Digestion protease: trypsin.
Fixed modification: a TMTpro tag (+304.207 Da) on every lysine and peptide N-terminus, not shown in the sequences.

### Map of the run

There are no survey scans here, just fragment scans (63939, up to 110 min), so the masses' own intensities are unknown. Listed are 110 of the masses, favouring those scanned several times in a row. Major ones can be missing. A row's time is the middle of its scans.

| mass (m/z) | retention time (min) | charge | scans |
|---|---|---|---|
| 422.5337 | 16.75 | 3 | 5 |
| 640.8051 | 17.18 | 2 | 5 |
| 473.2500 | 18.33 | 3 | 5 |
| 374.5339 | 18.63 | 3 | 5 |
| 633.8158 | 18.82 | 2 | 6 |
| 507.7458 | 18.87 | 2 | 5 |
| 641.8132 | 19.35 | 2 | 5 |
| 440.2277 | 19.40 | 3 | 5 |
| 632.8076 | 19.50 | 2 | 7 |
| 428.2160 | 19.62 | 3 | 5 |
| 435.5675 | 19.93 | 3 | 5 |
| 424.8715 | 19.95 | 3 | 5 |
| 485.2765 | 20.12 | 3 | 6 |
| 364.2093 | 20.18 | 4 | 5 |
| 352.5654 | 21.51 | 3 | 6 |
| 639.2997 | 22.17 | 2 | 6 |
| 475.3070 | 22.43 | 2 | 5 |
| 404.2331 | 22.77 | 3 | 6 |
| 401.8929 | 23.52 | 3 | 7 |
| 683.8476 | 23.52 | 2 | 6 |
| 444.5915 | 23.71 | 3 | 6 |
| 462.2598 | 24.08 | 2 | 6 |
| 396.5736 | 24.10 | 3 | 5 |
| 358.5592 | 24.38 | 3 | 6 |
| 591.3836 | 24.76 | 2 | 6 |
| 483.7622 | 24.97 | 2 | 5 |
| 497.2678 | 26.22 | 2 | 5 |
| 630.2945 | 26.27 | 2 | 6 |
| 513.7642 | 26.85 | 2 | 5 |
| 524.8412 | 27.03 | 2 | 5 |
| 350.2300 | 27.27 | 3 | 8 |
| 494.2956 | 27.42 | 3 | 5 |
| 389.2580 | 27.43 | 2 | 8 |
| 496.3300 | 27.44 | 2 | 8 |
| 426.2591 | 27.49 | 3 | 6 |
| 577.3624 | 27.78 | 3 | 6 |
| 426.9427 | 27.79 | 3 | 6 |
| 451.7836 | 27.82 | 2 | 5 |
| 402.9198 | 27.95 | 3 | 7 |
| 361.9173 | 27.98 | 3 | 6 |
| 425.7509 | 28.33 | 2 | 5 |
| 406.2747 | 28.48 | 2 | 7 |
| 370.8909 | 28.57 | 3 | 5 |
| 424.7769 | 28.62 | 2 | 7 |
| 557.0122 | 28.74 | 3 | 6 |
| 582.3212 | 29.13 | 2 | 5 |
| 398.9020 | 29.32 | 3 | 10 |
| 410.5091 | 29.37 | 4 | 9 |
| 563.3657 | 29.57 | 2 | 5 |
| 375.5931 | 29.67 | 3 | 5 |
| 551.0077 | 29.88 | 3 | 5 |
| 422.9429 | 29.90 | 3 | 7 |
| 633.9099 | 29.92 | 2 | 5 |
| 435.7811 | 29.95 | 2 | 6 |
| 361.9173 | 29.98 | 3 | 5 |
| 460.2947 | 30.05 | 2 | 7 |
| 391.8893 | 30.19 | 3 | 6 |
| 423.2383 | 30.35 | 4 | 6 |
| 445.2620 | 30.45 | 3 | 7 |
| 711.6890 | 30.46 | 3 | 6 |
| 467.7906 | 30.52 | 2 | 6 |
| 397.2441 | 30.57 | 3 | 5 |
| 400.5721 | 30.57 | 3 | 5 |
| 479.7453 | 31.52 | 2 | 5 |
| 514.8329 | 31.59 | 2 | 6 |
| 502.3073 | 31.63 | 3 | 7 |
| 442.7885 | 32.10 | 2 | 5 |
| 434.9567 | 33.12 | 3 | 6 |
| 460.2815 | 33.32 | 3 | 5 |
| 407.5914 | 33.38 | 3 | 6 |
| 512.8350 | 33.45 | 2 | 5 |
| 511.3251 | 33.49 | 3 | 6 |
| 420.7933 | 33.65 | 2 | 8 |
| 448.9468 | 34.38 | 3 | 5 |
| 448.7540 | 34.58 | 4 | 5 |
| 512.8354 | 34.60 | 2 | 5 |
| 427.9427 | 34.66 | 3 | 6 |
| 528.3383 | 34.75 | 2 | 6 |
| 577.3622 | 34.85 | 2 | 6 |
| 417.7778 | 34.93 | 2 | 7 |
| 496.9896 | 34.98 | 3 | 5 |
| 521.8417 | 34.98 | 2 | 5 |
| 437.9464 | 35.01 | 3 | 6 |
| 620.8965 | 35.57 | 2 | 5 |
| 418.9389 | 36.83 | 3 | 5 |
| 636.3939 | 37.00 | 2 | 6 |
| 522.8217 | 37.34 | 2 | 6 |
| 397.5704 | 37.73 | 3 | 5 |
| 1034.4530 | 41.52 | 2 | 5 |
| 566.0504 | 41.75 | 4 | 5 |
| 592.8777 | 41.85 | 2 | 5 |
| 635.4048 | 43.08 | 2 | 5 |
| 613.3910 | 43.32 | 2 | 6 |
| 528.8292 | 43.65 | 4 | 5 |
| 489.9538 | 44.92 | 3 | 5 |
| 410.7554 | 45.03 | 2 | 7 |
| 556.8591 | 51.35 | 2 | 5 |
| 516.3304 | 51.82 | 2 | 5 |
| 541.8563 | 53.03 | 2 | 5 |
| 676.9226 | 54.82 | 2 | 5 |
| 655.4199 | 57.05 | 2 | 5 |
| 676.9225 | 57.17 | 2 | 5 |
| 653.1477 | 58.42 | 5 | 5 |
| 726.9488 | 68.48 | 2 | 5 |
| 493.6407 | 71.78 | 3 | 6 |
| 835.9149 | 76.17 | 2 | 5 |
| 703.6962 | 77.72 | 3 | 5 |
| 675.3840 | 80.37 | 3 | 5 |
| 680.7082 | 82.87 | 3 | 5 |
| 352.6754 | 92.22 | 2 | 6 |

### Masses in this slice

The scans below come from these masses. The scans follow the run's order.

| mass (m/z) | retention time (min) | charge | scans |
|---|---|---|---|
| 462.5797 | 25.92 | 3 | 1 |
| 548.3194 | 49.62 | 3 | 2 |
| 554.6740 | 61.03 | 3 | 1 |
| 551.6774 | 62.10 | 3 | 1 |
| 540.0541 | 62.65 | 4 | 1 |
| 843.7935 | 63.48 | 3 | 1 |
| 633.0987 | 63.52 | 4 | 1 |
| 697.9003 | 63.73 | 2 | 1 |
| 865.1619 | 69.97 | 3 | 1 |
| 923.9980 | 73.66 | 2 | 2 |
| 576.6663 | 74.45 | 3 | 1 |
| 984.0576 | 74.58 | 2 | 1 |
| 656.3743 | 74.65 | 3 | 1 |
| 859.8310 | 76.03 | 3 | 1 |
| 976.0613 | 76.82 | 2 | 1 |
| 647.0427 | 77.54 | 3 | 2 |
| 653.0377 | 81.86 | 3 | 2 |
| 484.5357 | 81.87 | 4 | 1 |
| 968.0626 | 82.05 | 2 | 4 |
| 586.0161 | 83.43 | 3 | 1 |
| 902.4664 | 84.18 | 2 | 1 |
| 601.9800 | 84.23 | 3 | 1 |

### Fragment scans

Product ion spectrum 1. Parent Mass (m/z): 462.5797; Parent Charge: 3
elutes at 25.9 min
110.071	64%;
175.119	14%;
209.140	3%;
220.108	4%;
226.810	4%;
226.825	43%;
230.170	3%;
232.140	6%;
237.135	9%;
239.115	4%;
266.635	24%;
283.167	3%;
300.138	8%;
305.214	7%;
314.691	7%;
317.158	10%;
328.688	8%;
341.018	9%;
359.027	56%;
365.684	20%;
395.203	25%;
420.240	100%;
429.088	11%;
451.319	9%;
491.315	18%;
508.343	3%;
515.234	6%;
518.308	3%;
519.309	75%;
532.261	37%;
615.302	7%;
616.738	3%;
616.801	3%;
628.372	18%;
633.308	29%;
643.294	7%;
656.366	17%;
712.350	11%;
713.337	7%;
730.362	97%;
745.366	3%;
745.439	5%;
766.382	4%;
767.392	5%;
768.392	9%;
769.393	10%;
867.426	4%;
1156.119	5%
Top candidate: DVHPTHYGR [0.99]
Peak assignments: Imm-H = 110.07, y1 = 175.12, int VH-28 = 209.14, y2 = 232.14, int VH = 237.14, int TH = 239.12, y4^2 = 266.64, intact tag = 305.21, y5^2 = 317.16, b3^2 = 328.69, y6^2 = 365.68, y3 = 395.20, b1 = 420.24, a2 = 491.32, y4-17 = 515.23, b2 = 519.31, y4 = 532.26, y5-18 = 615.30, a3 = 628.37, y5 = 633.31, b3 = 656.37, y6-18 = 712.35, y6-17 = 713.34, y6 = 730.36, y7 = 867.43

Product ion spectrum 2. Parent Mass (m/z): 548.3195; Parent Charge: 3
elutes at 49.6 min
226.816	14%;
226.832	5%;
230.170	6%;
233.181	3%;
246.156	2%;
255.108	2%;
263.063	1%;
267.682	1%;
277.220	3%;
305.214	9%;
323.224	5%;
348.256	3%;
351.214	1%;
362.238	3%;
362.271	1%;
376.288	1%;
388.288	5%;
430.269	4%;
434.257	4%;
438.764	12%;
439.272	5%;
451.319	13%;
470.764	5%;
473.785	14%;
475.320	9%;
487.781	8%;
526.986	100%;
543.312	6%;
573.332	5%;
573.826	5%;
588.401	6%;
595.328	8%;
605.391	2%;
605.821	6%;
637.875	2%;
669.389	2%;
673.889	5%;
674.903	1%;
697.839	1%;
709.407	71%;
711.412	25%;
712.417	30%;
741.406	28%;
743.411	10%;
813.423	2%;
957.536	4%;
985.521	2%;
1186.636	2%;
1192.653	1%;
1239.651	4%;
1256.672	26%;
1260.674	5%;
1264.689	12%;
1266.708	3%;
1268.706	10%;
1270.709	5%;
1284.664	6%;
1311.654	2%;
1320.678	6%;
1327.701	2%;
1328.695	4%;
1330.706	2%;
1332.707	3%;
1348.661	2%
Top candidate: GLLDRDAM[Oxidation]K [0.90]
Peak assignments: intact tag = 305.21, b1 = 362.24, b5^2 = 430.27, y5-64^2 = 438.76, y1 = 451.32, y5^2 = 470.76, b2 = 475.32, b6^2 = 487.78, prec-64^3 = 526.99, b3 = 588.40, y3-64 = 605.39, y3 = 669.39, b6-17 = 957.54, y8-17 = 1264.69

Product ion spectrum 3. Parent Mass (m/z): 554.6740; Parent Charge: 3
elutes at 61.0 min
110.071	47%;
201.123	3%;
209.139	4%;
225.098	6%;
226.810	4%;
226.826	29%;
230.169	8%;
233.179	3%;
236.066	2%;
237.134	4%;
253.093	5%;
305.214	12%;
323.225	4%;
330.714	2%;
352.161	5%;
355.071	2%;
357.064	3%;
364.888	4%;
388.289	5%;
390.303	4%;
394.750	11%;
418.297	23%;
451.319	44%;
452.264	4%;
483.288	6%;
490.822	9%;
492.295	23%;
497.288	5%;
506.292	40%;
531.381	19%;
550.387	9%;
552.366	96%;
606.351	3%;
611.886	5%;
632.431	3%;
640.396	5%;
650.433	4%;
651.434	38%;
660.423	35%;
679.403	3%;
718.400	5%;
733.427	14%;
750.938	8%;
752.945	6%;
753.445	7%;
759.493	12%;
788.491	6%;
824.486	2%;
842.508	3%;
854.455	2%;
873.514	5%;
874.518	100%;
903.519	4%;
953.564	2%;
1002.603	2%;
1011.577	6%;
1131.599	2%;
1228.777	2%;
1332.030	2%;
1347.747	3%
Top candidate: LIEVDHVTK [0.99]
Peak assignments: Imm-H = 110.07, int VT = 201.12, int HV-28 = 209.14, int DH-28 = 225.10, int HV = 237.13, int DH = 253.09, intact tag = 305.21, int VDH = 352.16, a1 = 390.30, y4^2 = 394.75, b1 = 418.30, y1 = 451.32, y5^2 = 452.26, b6-18^2 = 497.29, b6^2 = 506.29, b2 = 531.38, y2 = 552.37, b8^2 = 606.35, a3 = 632.43, y3 = 651.43, b3 = 660.42, b4 = 759.49, y4 = 788.49, b5 = 874.52, y5 = 903.52, b6 = 1011.58

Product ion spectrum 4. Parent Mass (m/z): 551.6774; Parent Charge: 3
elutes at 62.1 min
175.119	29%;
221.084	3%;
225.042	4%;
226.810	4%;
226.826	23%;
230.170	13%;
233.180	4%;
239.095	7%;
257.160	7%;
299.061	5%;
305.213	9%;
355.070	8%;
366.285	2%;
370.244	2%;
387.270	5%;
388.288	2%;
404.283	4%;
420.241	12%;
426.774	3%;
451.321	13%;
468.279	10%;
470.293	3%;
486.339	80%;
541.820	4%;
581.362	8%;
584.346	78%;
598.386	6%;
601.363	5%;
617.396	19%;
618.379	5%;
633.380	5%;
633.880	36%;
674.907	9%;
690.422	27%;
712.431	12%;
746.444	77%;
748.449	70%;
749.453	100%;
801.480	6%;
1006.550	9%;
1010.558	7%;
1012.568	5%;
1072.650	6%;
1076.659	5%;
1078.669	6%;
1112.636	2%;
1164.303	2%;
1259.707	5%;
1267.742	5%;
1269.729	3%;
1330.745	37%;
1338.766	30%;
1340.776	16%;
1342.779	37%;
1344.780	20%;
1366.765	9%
Top candidate: DKSLDVLVR [0.99]
Peak assignments: y1 = 175.12, y2-17 = 257.16, intact tag = 305.21, y3-17 = 370.24, y3 = 387.27, b1 = 420.24, b2^2 = 426.77, b3^2 = 470.29, y4 = 486.34, b5^2 = 584.35, y5 = 601.36, y8^2 = 617.40, b6^2 = 633.88, b7^2 = 690.42, int KSLD = 748.45, y7 = 801.48

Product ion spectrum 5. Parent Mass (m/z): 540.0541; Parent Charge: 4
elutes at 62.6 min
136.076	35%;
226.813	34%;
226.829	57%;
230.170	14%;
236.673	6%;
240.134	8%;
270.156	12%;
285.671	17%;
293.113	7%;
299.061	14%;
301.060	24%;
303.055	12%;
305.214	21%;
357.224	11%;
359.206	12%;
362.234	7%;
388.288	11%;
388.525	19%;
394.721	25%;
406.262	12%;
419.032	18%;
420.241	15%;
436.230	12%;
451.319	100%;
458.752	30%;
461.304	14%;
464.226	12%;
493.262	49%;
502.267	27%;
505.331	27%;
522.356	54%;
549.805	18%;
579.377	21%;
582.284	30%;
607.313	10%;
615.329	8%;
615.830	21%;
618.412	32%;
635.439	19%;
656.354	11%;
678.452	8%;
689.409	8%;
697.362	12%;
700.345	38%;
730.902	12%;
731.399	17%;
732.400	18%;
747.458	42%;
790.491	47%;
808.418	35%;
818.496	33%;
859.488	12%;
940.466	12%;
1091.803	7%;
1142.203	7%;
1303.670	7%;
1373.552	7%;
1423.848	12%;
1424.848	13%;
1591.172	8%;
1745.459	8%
Top candidate: HQFAQSLNYEIAK [0.99]
Peak assignments: Imm-Y = 136.08, b2^2 = 285.67, int YE = 293.11, intact tag = 305.21, b3^2 = 359.21, b4^2 = 394.72, y1 = 451.32, b5^2 = 458.75, b6-18^2 = 493.26, b6^2 = 502.27, y2-17 = 505.33, y2 = 522.36, b7-18^2 = 549.81, b8-17^2 = 607.31, b8^2 = 615.83, y3-17 = 618.41, y3 = 635.44, a3 = 689.41, b9^2 = 697.36, y4-17 = 747.46

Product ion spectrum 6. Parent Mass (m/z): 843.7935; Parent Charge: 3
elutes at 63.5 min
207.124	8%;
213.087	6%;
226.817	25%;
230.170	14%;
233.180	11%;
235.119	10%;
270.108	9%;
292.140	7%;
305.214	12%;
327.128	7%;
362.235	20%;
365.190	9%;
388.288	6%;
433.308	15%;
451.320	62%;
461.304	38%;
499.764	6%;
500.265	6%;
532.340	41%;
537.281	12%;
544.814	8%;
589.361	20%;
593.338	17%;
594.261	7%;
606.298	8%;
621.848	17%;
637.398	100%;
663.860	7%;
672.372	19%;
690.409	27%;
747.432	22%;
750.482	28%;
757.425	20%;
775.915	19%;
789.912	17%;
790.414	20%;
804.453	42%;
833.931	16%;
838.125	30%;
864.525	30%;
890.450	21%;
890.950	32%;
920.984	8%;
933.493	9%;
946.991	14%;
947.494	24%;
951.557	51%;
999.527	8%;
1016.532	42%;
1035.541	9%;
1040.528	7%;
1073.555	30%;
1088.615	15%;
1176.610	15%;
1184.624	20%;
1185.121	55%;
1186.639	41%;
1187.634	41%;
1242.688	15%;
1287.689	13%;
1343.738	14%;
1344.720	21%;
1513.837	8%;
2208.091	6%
Top candidate: GVAGTGGPDGITGPHSNIWK [0.99]
Peak assignments: int PH-28 = 207.12, int PD = 213.09, int PH = 235.12, int GPD = 270.11, int GPH = 292.14, intact tag = 305.21, int GGPD = 327.13, b1 = 362.24, a2 = 433.31, y1 = 451.32, b2 = 461.30, b3 = 532.34, y6^2 = 544.81, b4 = 589.36, y7^2 = 593.34, y8^2 = 621.85, y2 = 637.40, y9-17^2 = 663.86, y9^2 = 672.37, b5 = 690.41, b6 = 747.43, y3 = 750.48, y11^2 = 757.43, b15^2 = 789.91, b15^2+i = 790.41, b7 = 804.45, prec-17^3 = 838.13, y4 = 864.53, b17^2 = 890.45, b17^2+i = 890.95, b18^2 = 946.99, b18^2+i = 947.49, y5 = 951.56, y17^2 = 999.53, b9 = 1016.53, b10 = 1073.56, y6 = 1088.62, b11 = 1186.64, b11+i = 1187.63, y8 = 1242.69, b12 = 1287.69, y9 = 1343.74, y11 = 1513.84

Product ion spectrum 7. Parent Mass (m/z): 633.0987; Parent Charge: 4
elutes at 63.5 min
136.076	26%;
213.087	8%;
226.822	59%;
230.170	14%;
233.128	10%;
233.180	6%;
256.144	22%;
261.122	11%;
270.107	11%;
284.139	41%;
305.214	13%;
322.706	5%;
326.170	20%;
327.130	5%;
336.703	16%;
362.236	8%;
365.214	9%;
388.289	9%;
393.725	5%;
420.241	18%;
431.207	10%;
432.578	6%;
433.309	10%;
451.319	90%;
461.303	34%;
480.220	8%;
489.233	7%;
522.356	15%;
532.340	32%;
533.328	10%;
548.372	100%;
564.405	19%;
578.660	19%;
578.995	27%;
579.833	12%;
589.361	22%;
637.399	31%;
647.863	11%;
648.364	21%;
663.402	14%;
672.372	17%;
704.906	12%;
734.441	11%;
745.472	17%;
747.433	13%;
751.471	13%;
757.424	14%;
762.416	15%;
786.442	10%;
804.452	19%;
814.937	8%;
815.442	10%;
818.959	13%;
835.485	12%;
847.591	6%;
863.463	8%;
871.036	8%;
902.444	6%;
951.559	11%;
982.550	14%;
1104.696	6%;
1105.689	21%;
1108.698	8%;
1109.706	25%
The same neutral mass as scan 6, at another charge and at about the same time. Recurring here: that scan's b4, b6, b7, y1, y2, y5, y9^2 and y11^2.
Top candidate: GVAGTGGPDGITGPHSNIWK [0.99]
Peak assignments: int GPD = 270.11, intact tag = 305.21, int GGPD = 327.13, b1 = 362.24, a2 = 433.31, y1 = 451.32, b2 = 461.30, b3 = 532.34, b4 = 589.36, y2 = 637.40, y9^2 = 672.37, b6 = 747.43, y11^2 = 757.42, b7-18 = 786.44, b7 = 804.45, y12^2 = 814.94, y12^2+i = 815.44, y13^2 = 863.46, y5 = 951.56

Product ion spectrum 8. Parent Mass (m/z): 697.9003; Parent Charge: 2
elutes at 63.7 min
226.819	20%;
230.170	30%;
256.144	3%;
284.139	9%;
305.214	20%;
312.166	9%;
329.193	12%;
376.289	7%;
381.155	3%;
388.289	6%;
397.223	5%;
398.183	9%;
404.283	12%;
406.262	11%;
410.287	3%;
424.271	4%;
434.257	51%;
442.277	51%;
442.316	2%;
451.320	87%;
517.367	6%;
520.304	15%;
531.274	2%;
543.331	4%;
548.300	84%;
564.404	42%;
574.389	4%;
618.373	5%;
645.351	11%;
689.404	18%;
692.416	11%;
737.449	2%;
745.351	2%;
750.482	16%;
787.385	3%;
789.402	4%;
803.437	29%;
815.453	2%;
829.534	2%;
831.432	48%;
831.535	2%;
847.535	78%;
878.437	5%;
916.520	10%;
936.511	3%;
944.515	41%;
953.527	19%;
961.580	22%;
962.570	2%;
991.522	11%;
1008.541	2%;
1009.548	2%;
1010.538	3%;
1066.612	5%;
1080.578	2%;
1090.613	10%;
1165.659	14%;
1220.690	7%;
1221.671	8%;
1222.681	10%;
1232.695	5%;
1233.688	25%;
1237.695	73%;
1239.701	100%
Top candidate: VIGYTDLPGR [0.90]
Peak assignments: intact tag = 305.21, y3-17 = 312.17, y3 = 329.19, a1 = 376.29, b1 = 404.28, y4 = 442.28, b2 = 517.37, b3 = 574.39, b4 = 737.45, y8 = 878.44, b6 = 953.53, y9 = 991.52, b7 = 1066.61, b9 = 1220.69

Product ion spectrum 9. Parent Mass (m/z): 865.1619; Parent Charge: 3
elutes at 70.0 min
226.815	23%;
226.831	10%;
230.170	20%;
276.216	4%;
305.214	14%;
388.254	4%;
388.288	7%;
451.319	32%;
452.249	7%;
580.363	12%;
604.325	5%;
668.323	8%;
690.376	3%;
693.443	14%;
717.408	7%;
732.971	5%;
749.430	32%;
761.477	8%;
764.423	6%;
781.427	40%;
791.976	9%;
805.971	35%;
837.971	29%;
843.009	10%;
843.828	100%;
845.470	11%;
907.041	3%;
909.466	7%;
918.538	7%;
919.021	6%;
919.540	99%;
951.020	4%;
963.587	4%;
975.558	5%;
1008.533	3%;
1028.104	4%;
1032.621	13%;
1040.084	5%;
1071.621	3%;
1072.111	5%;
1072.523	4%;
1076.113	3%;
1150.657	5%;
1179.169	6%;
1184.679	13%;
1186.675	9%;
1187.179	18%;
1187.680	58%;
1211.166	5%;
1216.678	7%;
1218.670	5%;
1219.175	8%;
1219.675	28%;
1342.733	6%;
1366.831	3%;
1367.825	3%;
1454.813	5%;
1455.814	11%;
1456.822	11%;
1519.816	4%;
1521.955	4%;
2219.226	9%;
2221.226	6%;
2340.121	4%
Top candidate: M[Oxidation]SELQYGKIPELEK [0.99]
Peak assignments: intact tag = 305.21, y1 = 451.32, b1 = 452.25, y2 = 580.36, b3-64 = 604.33, b3 = 668.32, y3 = 693.44, b4-64 = 717.41, y7^2 = 732.97, y8^2 = 761.48, b8^2 = 781.43, b9^2 = 837.97, y9^2 = 843.01, prec-64^3 = 843.83, b5-64 = 845.47, y10^2 = 907.04, b5 = 909.47, y5 = 919.54, b11^2 = 951.02, y11^2 = 963.59, b6-64 = 1008.53, y12^2 = 1028.10, y6 = 1032.62, y13^2 = 1071.62, b6 = 1072.52, y8 = 1521.96

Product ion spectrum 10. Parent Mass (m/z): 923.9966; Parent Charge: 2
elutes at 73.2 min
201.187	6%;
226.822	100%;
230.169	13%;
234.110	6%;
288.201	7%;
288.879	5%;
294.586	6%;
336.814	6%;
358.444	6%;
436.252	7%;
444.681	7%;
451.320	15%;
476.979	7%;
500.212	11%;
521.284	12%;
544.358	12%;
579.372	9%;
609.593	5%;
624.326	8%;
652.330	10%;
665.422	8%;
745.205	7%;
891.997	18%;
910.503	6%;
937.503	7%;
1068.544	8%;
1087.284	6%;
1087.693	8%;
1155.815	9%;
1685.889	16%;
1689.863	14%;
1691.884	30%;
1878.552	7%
Top candidate: TDMLTAMAEQK [0.99]
Peak assignments: y1 = 451.32, b2 = 521.28, y2 = 579.37, a3 = 624.33, b3 = 652.33, y5 = 910.50, b6 = 937.50, b7 = 1068.54

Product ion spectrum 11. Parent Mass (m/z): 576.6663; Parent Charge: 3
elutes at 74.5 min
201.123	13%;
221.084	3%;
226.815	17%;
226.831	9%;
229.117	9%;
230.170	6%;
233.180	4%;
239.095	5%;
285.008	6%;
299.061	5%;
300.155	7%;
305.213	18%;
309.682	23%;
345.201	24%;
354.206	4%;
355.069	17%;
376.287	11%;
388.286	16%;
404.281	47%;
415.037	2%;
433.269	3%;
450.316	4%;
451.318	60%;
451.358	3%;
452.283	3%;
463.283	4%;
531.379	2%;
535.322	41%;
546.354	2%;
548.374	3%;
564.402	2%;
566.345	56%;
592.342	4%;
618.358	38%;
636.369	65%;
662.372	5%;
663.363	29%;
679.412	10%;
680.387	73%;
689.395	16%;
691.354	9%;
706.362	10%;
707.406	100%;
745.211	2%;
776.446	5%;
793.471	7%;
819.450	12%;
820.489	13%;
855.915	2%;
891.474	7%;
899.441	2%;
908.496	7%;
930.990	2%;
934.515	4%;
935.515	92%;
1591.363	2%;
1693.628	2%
Top candidate: VMTALDINDK [0.99]
Peak assignments: int LD-28 = 201.12, int LD = 229.12, int ALD = 300.16, intact tag = 305.21, a1 = 376.29, b1 = 404.28, y1 = 451.32, b2 = 535.32, y2 = 566.35, b3-18 = 618.36, b3 = 636.37, y3-18 = 662.37, y3-17 = 663.36, a4 = 679.41, y3 = 680.39, b4-18 = 689.40, b4 = 707.41, y4-17 = 776.45, y4 = 793.47, b5 = 820.49, y5-17 = 891.47, y5 = 908.50, b6 = 935.52

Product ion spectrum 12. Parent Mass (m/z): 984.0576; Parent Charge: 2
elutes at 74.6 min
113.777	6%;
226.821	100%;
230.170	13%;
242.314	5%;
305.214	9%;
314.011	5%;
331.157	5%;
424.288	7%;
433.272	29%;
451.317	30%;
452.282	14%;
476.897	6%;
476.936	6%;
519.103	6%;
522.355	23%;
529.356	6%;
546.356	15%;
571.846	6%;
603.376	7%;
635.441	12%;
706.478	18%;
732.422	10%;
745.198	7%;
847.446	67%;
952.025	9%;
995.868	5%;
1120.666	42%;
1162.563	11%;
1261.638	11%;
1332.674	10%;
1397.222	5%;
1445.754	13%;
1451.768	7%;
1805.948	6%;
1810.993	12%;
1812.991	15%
Top candidate: QLGEDPW[Dioxidation]VAIAK [0.90]
Peak assignments: intact tag = 305.21, b1 = 433.27, y1 = 451.32, y2 = 522.36, b2 = 546.36, b3 = 603.38, y3 = 635.44, y4 = 706.48, b4 = 732.42, b5 = 847.45, y7 = 1120.67, b7 = 1162.56, b8 = 1261.64, b9 = 1332.67, b10 = 1445.75

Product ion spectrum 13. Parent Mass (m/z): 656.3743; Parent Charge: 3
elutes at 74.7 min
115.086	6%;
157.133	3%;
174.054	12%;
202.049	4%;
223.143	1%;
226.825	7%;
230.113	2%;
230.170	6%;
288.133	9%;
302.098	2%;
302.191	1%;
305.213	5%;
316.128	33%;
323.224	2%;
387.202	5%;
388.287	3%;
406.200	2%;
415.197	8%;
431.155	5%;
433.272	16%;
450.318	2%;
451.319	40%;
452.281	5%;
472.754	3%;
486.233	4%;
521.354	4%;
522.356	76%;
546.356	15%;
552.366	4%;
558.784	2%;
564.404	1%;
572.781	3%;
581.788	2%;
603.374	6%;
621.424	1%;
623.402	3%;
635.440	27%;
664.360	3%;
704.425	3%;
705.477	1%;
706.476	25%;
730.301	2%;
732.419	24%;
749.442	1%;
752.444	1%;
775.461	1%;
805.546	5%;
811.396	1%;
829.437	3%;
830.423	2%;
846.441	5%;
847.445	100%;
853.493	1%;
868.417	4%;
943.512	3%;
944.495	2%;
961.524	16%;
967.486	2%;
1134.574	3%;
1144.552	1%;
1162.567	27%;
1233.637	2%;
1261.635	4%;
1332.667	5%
The same neutral mass as scan 12, in a different charge state and at about the same time. Recurring here: that scan's b5, b7, b8, b9, y1, y2, y3 and y4.
Top candidate: QLGEDPW[Dioxidation]VAIAK [0.90]
Peak assignments: int PW[Dioxidation]-28 = 288.13, int GED = 302.10, intact tag = 305.21, int PW[Dioxidation] = 316.13, int PW[Dioxidation]V = 415.20, int DPW[Dioxidation] = 431.16, b1 = 433.27, y1 = 451.32, int PW[Dioxidation]VA = 486.23, y2 = 522.36, b2 = 546.36, b3 = 603.37, y3 = 635.44, a4 = 704.43, y4 = 706.48, b4 = 732.42, y5 = 805.55, b5-18 = 829.44, b5-17 = 830.42, b5 = 847.45, b6 = 944.50, a7 = 1134.57, b7-18 = 1144.55, b7 = 1162.57, a8 = 1233.64, b8 = 1261.64, b9 = 1332.67

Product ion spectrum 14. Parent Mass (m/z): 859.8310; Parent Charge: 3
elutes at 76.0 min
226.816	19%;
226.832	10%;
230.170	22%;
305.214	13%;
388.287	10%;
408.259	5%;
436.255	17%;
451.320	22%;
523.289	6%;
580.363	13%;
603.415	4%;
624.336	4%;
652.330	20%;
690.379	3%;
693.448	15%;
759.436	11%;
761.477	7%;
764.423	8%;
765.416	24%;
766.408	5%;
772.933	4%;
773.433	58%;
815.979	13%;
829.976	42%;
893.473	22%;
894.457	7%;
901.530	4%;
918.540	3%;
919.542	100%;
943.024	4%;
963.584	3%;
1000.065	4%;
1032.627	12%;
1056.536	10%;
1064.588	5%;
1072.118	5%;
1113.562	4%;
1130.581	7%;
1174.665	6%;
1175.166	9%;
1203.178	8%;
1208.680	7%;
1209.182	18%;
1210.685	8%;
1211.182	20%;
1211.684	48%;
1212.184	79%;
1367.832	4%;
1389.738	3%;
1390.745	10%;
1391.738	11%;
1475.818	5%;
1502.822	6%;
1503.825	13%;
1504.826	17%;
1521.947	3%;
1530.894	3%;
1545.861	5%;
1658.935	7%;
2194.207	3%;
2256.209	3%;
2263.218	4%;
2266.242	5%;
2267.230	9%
Relative to scan 9, this peptide measures about 15.99 Da lighter. The peaks in common include scan 9's y1, y2, y3, y5, y6, y8, y8^2 and y11^2. Shifted by that mass, divided by the ion's charge: that scan's b1 to 436.26, b3 to 652.33, b5 to 893.47, b6 to 1056.54, b8^2 to 773.43.
Top candidate: MSELQYGKIPELEK [0.99]
Peak assignments: intact tag = 305.21, a1 = 408.26, b1 = 436.26, y1 = 451.32, b2 = 523.29, y2 = 580.36, int GKI = 603.42, a3 = 624.34, b3 = 652.33, y3 = 693.45, y8^2 = 761.48, b8-18^2 = 764.42, b4 = 765.42, b8^2 = 773.43, b9^2 = 829.98, b5 = 893.47, y5-18 = 901.53, y5 = 919.54, b11^2 = 943.02, y11^2 = 963.58, y6 = 1032.63, b6 = 1056.54, b7 = 1113.56, y8 = 1521.95, b8 = 1545.86, b9 = 1658.94

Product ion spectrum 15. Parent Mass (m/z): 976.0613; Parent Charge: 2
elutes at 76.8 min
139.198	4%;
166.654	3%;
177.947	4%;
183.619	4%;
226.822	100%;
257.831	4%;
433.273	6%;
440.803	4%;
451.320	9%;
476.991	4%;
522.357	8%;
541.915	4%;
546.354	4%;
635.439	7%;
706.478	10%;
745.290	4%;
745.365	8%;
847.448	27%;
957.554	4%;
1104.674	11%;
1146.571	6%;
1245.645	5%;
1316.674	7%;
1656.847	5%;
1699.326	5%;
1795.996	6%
Against scan 12, this peptide measures about 15.99 Da lighter. Recurring here: that scan's b1, b2, b5, y1, y2, y3 and y4. Moved by the same mass: scan 12's b7 to 1146.57, b8 to 1245.65, b9 to 1316.67, y7 to 1104.67.
Top candidate: QLGEDPW[Oxidation]VAIAK [0.65]; QLGEDP[Oxidation]WVAIAK [0.10]
Localization is not certain.
Peak assignments (first sequence): b1 = 433.27, y1 = 451.32, y2 = 522.36, b2 = 546.35, y3 = 635.44, y4 = 706.48, b5 = 847.45, y7 = 1104.67, b7 = 1146.57, b8 = 1245.65, b9 = 1316.67

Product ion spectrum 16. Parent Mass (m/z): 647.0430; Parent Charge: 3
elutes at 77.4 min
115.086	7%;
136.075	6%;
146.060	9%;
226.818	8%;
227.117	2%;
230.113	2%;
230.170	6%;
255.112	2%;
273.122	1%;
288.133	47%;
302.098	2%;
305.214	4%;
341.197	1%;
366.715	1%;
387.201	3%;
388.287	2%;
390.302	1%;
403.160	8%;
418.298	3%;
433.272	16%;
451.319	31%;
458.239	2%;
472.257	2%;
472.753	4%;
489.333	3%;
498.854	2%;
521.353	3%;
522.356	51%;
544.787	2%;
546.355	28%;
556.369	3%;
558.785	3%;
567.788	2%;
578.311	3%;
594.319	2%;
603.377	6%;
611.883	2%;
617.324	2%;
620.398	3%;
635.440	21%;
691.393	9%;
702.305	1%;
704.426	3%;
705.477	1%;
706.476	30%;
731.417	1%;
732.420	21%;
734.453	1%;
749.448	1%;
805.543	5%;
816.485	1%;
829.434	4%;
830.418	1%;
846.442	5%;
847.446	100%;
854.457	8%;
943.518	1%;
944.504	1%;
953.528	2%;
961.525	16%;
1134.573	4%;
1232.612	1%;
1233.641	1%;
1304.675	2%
Compared with scan 12, the neutral mass is about 27.99 Da lighter. Shared peaks include scan 12's b2, b3, b4, b5, y1, y2, y3 and y4. Moved by the same mass: scan 12's b7 to 1134.57, b8 to 1233.64, b9 to 1304.68.
Top candidate: QLGEDPW[Trp->Kynurenin]VAIAK [0.90]
Peak assignments: int PW[Trp->Kynurenin] = 288.13, int GED = 302.10, intact tag = 305.21, int PW[Trp->Kynurenin]V = 387.20, int DPW[Trp->Kynurenin] = 403.16, b1 = 433.27, y1 = 451.32, int PW[Trp->Kynurenin]VA = 458.24, y2 = 522.36, b2 = 546.36, b3 = 603.38, y3 = 635.44, a4 = 704.43, y4 = 706.48, b4 = 732.42, y5 = 805.54, b5-18 = 829.43, b5-17 = 830.42, b5 = 847.45, b6 = 944.50, b7 = 1134.57, b8 = 1233.64, b9 = 1304.68

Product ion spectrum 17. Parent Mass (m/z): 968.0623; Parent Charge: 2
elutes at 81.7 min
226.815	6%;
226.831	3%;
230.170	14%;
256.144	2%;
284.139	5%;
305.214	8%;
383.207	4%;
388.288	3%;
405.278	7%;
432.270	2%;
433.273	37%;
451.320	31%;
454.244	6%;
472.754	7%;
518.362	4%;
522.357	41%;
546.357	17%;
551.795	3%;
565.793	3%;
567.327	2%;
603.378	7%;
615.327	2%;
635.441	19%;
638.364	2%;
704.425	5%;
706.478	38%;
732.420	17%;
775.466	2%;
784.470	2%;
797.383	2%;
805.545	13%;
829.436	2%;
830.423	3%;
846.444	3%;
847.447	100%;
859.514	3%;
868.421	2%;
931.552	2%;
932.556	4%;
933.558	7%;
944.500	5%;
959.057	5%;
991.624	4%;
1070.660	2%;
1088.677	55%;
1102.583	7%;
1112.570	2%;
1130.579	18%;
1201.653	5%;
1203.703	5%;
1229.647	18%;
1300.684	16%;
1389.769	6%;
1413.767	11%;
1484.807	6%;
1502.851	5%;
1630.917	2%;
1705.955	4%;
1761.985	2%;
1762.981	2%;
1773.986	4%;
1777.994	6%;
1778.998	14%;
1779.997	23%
Relative to scan 16, this peptide measures about 4.00 Da lighter. Shared peaks include scan 16's b4, b5, b6, y1, y2, y3, y4 and y5. Moved by the same mass: that scan's b7 to 1130.58, b8 to 1229.65, b9 to 1300.68.
Top candidate: QLGEDPWVAIAK [0.99]
Peak assignments: int PW-28 = 256.14, int PW = 284.14, intact tag = 305.21, int PWV = 383.21, a1 = 405.28, b1 = 433.27, y1 = 451.32, int PWVA = 454.24, a2 = 518.36, y2 = 522.36, b2 = 546.36, int PWVAI = 567.33, b3 = 603.38, y3 = 635.44, int PWVAIA = 638.36, a4 = 704.43, y4 = 706.48, b4 = 732.42, y5 = 805.55, b5-18 = 829.44, b5-17 = 830.42, b5 = 847.45, b6 = 944.50, prec-18^2 = 959.06, y6 = 991.62, y7 = 1088.68, a7 = 1102.58, b7-18 = 1112.57, b7 = 1130.58, a8 = 1201.65, y8 = 1203.70, b8 = 1229.65, b9 = 1300.68, y10 = 1389.77, b10 = 1413.77, b11 = 1484.81, y11 = 1502.85

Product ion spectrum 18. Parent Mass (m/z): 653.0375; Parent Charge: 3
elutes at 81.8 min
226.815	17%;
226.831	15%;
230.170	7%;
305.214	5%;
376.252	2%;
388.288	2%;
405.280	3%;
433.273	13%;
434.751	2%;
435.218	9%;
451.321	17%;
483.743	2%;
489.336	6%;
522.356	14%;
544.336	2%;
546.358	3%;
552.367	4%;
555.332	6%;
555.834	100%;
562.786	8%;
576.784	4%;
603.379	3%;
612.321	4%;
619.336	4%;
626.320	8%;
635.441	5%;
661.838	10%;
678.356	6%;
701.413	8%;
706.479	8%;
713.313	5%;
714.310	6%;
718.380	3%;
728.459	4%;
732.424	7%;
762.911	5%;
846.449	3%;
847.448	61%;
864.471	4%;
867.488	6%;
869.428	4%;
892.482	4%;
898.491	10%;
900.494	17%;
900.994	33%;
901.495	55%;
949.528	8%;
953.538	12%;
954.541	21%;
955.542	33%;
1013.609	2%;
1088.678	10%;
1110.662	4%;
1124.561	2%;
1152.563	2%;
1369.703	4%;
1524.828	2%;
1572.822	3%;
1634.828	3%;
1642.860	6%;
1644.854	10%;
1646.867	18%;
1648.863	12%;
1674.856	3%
Top candidate: unassigned

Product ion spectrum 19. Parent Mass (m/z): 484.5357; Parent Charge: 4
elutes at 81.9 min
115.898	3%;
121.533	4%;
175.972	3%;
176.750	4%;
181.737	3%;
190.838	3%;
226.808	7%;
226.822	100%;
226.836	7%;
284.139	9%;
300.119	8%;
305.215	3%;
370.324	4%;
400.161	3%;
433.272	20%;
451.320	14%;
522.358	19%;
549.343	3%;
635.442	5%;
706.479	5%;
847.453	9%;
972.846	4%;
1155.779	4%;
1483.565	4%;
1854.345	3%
Same neutral mass as scan 17, in a different charge state and at about the same time. The peaks in common include scan 17's b1, b5, y1, y2, y3 and y4.
Top candidate: QLGEDPWVAIAK [0.99]
Peak assignments: intact tag = 305.22, b1 = 433.27, y1 = 451.32, y2 = 522.36, y3 = 635.44, y4 = 706.48, b5 = 847.45

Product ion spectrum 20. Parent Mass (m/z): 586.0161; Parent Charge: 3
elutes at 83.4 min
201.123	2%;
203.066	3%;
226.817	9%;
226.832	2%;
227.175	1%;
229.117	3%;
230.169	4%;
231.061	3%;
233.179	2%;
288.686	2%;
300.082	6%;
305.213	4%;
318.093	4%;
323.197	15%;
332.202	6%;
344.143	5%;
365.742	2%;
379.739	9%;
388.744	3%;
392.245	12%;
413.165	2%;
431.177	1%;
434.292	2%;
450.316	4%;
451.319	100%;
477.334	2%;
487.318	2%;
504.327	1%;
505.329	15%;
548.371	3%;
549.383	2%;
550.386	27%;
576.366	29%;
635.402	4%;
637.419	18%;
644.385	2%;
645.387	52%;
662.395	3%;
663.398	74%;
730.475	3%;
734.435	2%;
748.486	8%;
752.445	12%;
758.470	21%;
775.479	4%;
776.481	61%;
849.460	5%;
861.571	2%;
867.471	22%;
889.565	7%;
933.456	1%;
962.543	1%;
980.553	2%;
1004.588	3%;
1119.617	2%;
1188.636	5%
Top candidate: SIASLIDDSVK [0.99]
Peak assignments: int SL = 201.12, int DS = 203.07, int LI = 227.18, int ID = 229.12, int DD = 231.06, int DDS-18 = 300.08, intact tag = 305.21, int DDS = 318.09, int IDD = 344.14, b1 = 392.25, int IDDS = 431.18, y1-17 = 434.29, y1 = 451.32, a2 = 477.33, b2-18 = 487.32, b2 = 505.33, a3 = 548.37, y2 = 550.39, b3 = 576.37, a4 = 635.40, y3 = 637.42, b4-18 = 645.39, b4 = 663.40, y4-18 = 734.44, a5 = 748.49, y4 = 752.45, b5-18 = 758.47, b5 = 776.48, y5-18 = 849.46, a6 = 861.57, y5 = 867.47, b6 = 889.57, y6-18 = 962.54, y6 = 980.55, b7 = 1004.59, b8 = 1119.62, b9-18 = 1188.64

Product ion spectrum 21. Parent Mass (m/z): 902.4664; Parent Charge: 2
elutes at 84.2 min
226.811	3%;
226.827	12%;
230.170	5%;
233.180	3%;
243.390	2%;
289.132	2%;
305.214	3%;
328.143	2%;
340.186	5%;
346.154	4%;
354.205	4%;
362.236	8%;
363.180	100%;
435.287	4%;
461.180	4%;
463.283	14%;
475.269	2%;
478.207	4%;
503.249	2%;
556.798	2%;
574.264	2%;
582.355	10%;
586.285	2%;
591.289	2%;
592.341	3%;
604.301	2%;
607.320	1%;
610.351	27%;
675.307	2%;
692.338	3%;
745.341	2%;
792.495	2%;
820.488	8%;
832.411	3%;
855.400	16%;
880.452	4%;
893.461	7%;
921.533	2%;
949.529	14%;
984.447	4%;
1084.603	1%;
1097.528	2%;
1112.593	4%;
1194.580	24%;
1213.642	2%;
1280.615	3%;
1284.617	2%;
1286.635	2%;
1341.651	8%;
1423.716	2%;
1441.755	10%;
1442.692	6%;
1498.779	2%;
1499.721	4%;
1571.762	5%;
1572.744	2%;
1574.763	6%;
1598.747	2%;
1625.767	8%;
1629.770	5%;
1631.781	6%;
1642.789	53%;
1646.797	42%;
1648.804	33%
Top candidate: GTFPLEYTLDGMR [0.99]
Peak assignments: y2-17 = 289.13, intact tag = 305.21, int PLE = 340.19, y3-17 = 346.15, b1 = 362.24, y3 = 363.18, a2 = 435.29, y4-17 = 461.18, b2 = 463.28, y4 = 478.21, int PLEY = 503.25, y5-17 = 574.26, a3 = 582.36, y5 = 591.29, b3-18 = 592.34, b3 = 610.35, y6-17 = 675.31, y6 = 692.34, a5 = 792.50, b5 = 820.49, y7 = 855.40, prec-18^2 = 893.46, a6 = 921.53, b6 = 949.53, y8 = 984.45, a7 = 1084.60, y9 = 1097.53, b7 = 1112.59, y10 = 1194.58, b8 = 1213.64, y11 = 1341.65, b10 = 1441.76, y12 = 1442.69, b11 = 1498.78

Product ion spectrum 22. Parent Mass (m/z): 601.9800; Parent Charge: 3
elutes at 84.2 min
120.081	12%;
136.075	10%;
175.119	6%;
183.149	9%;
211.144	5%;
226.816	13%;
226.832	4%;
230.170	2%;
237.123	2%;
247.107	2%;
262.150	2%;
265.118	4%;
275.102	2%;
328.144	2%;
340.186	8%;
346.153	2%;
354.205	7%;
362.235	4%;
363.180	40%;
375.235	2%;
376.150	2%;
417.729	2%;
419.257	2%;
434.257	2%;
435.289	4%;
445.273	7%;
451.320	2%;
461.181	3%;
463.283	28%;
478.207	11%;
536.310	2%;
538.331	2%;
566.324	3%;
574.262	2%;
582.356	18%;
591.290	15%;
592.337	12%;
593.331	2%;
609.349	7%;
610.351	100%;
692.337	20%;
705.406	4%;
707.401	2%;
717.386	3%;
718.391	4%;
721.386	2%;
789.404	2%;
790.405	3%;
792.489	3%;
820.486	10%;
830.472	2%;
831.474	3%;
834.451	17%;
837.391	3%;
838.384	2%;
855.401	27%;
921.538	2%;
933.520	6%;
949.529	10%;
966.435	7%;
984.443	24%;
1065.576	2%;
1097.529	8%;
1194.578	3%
Same neutral mass as scan 21, in a different charge state and at about the same time. The peaks in common include scan 21's y3, y4, y5, y6, y7, y8, y9 and y10.
Top candidate: GTFPLEYTLDGMR [0.99]
Peak assignments: Imm-F = 120.08, Imm-Y = 136.08, y1 = 175.12, int PL-28 = 183.15, int PL = 211.14, int YT-28 = 237.12, int YT-18 = 247.11, int YT = 265.12, int PLE = 340.19, y3-17 = 346.15, b1 = 362.24, y3 = 363.18, a2 = 435.29, b2-18 = 445.27, y4-17 = 461.18, b2 = 463.28, y4 = 478.21, y5-17 = 574.26, a3 = 582.36, y5 = 591.29, b3-18 = 592.34, b3 = 610.35, y6 = 692.34, b4 = 707.40, a5 = 792.49, b5 = 820.49, y7-18 = 837.39, y7 = 855.40, a6 = 921.54, b6 = 949.53, y8-18 = 966.44, y8 = 984.44, y9 = 1097.53, y10 = 1194.58

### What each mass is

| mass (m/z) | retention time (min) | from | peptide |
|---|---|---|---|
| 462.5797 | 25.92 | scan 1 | DVHPTHYGR |
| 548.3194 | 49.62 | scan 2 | GLLDRDAM[Oxidation]K |
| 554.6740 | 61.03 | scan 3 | LIEVDHVTK |
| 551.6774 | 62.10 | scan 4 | DKSLDVLVR |
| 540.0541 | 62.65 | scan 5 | HQFAQSLNYEIAK |
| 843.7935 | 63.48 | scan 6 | GVAGTGGPDGITGPHSNIWK |
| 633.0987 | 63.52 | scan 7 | GVAGTGGPDGITGPHSNIWK |
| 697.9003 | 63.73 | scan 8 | VIGYTDLPGR |
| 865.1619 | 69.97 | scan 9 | M[Oxidation]SELQYGKIPELEK |
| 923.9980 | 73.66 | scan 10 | TDMLTAMAEQK |
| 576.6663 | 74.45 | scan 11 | VMTALDINDK |
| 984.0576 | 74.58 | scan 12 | QLGEDPW[Dioxidation]VAIAK |
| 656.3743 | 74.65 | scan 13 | QLGEDPW[Dioxidation]VAIAK |
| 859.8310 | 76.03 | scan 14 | MSELQYGKIPELEK |
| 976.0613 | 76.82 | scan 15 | QLGEDPW[Oxidation]VAIAK (uncertain) |
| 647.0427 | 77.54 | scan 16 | QLGEDPW[Trp->Kynurenin]VAIAK |
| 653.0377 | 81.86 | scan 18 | unassigned |
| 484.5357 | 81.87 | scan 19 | QLGEDPWVAIAK |
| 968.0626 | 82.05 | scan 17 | QLGEDPWVAIAK |
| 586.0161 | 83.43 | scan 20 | SIASLIDDSVK |
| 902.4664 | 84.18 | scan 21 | GTFPLEYTLDGMR |
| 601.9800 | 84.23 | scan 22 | GTFPLEYTLDGMR |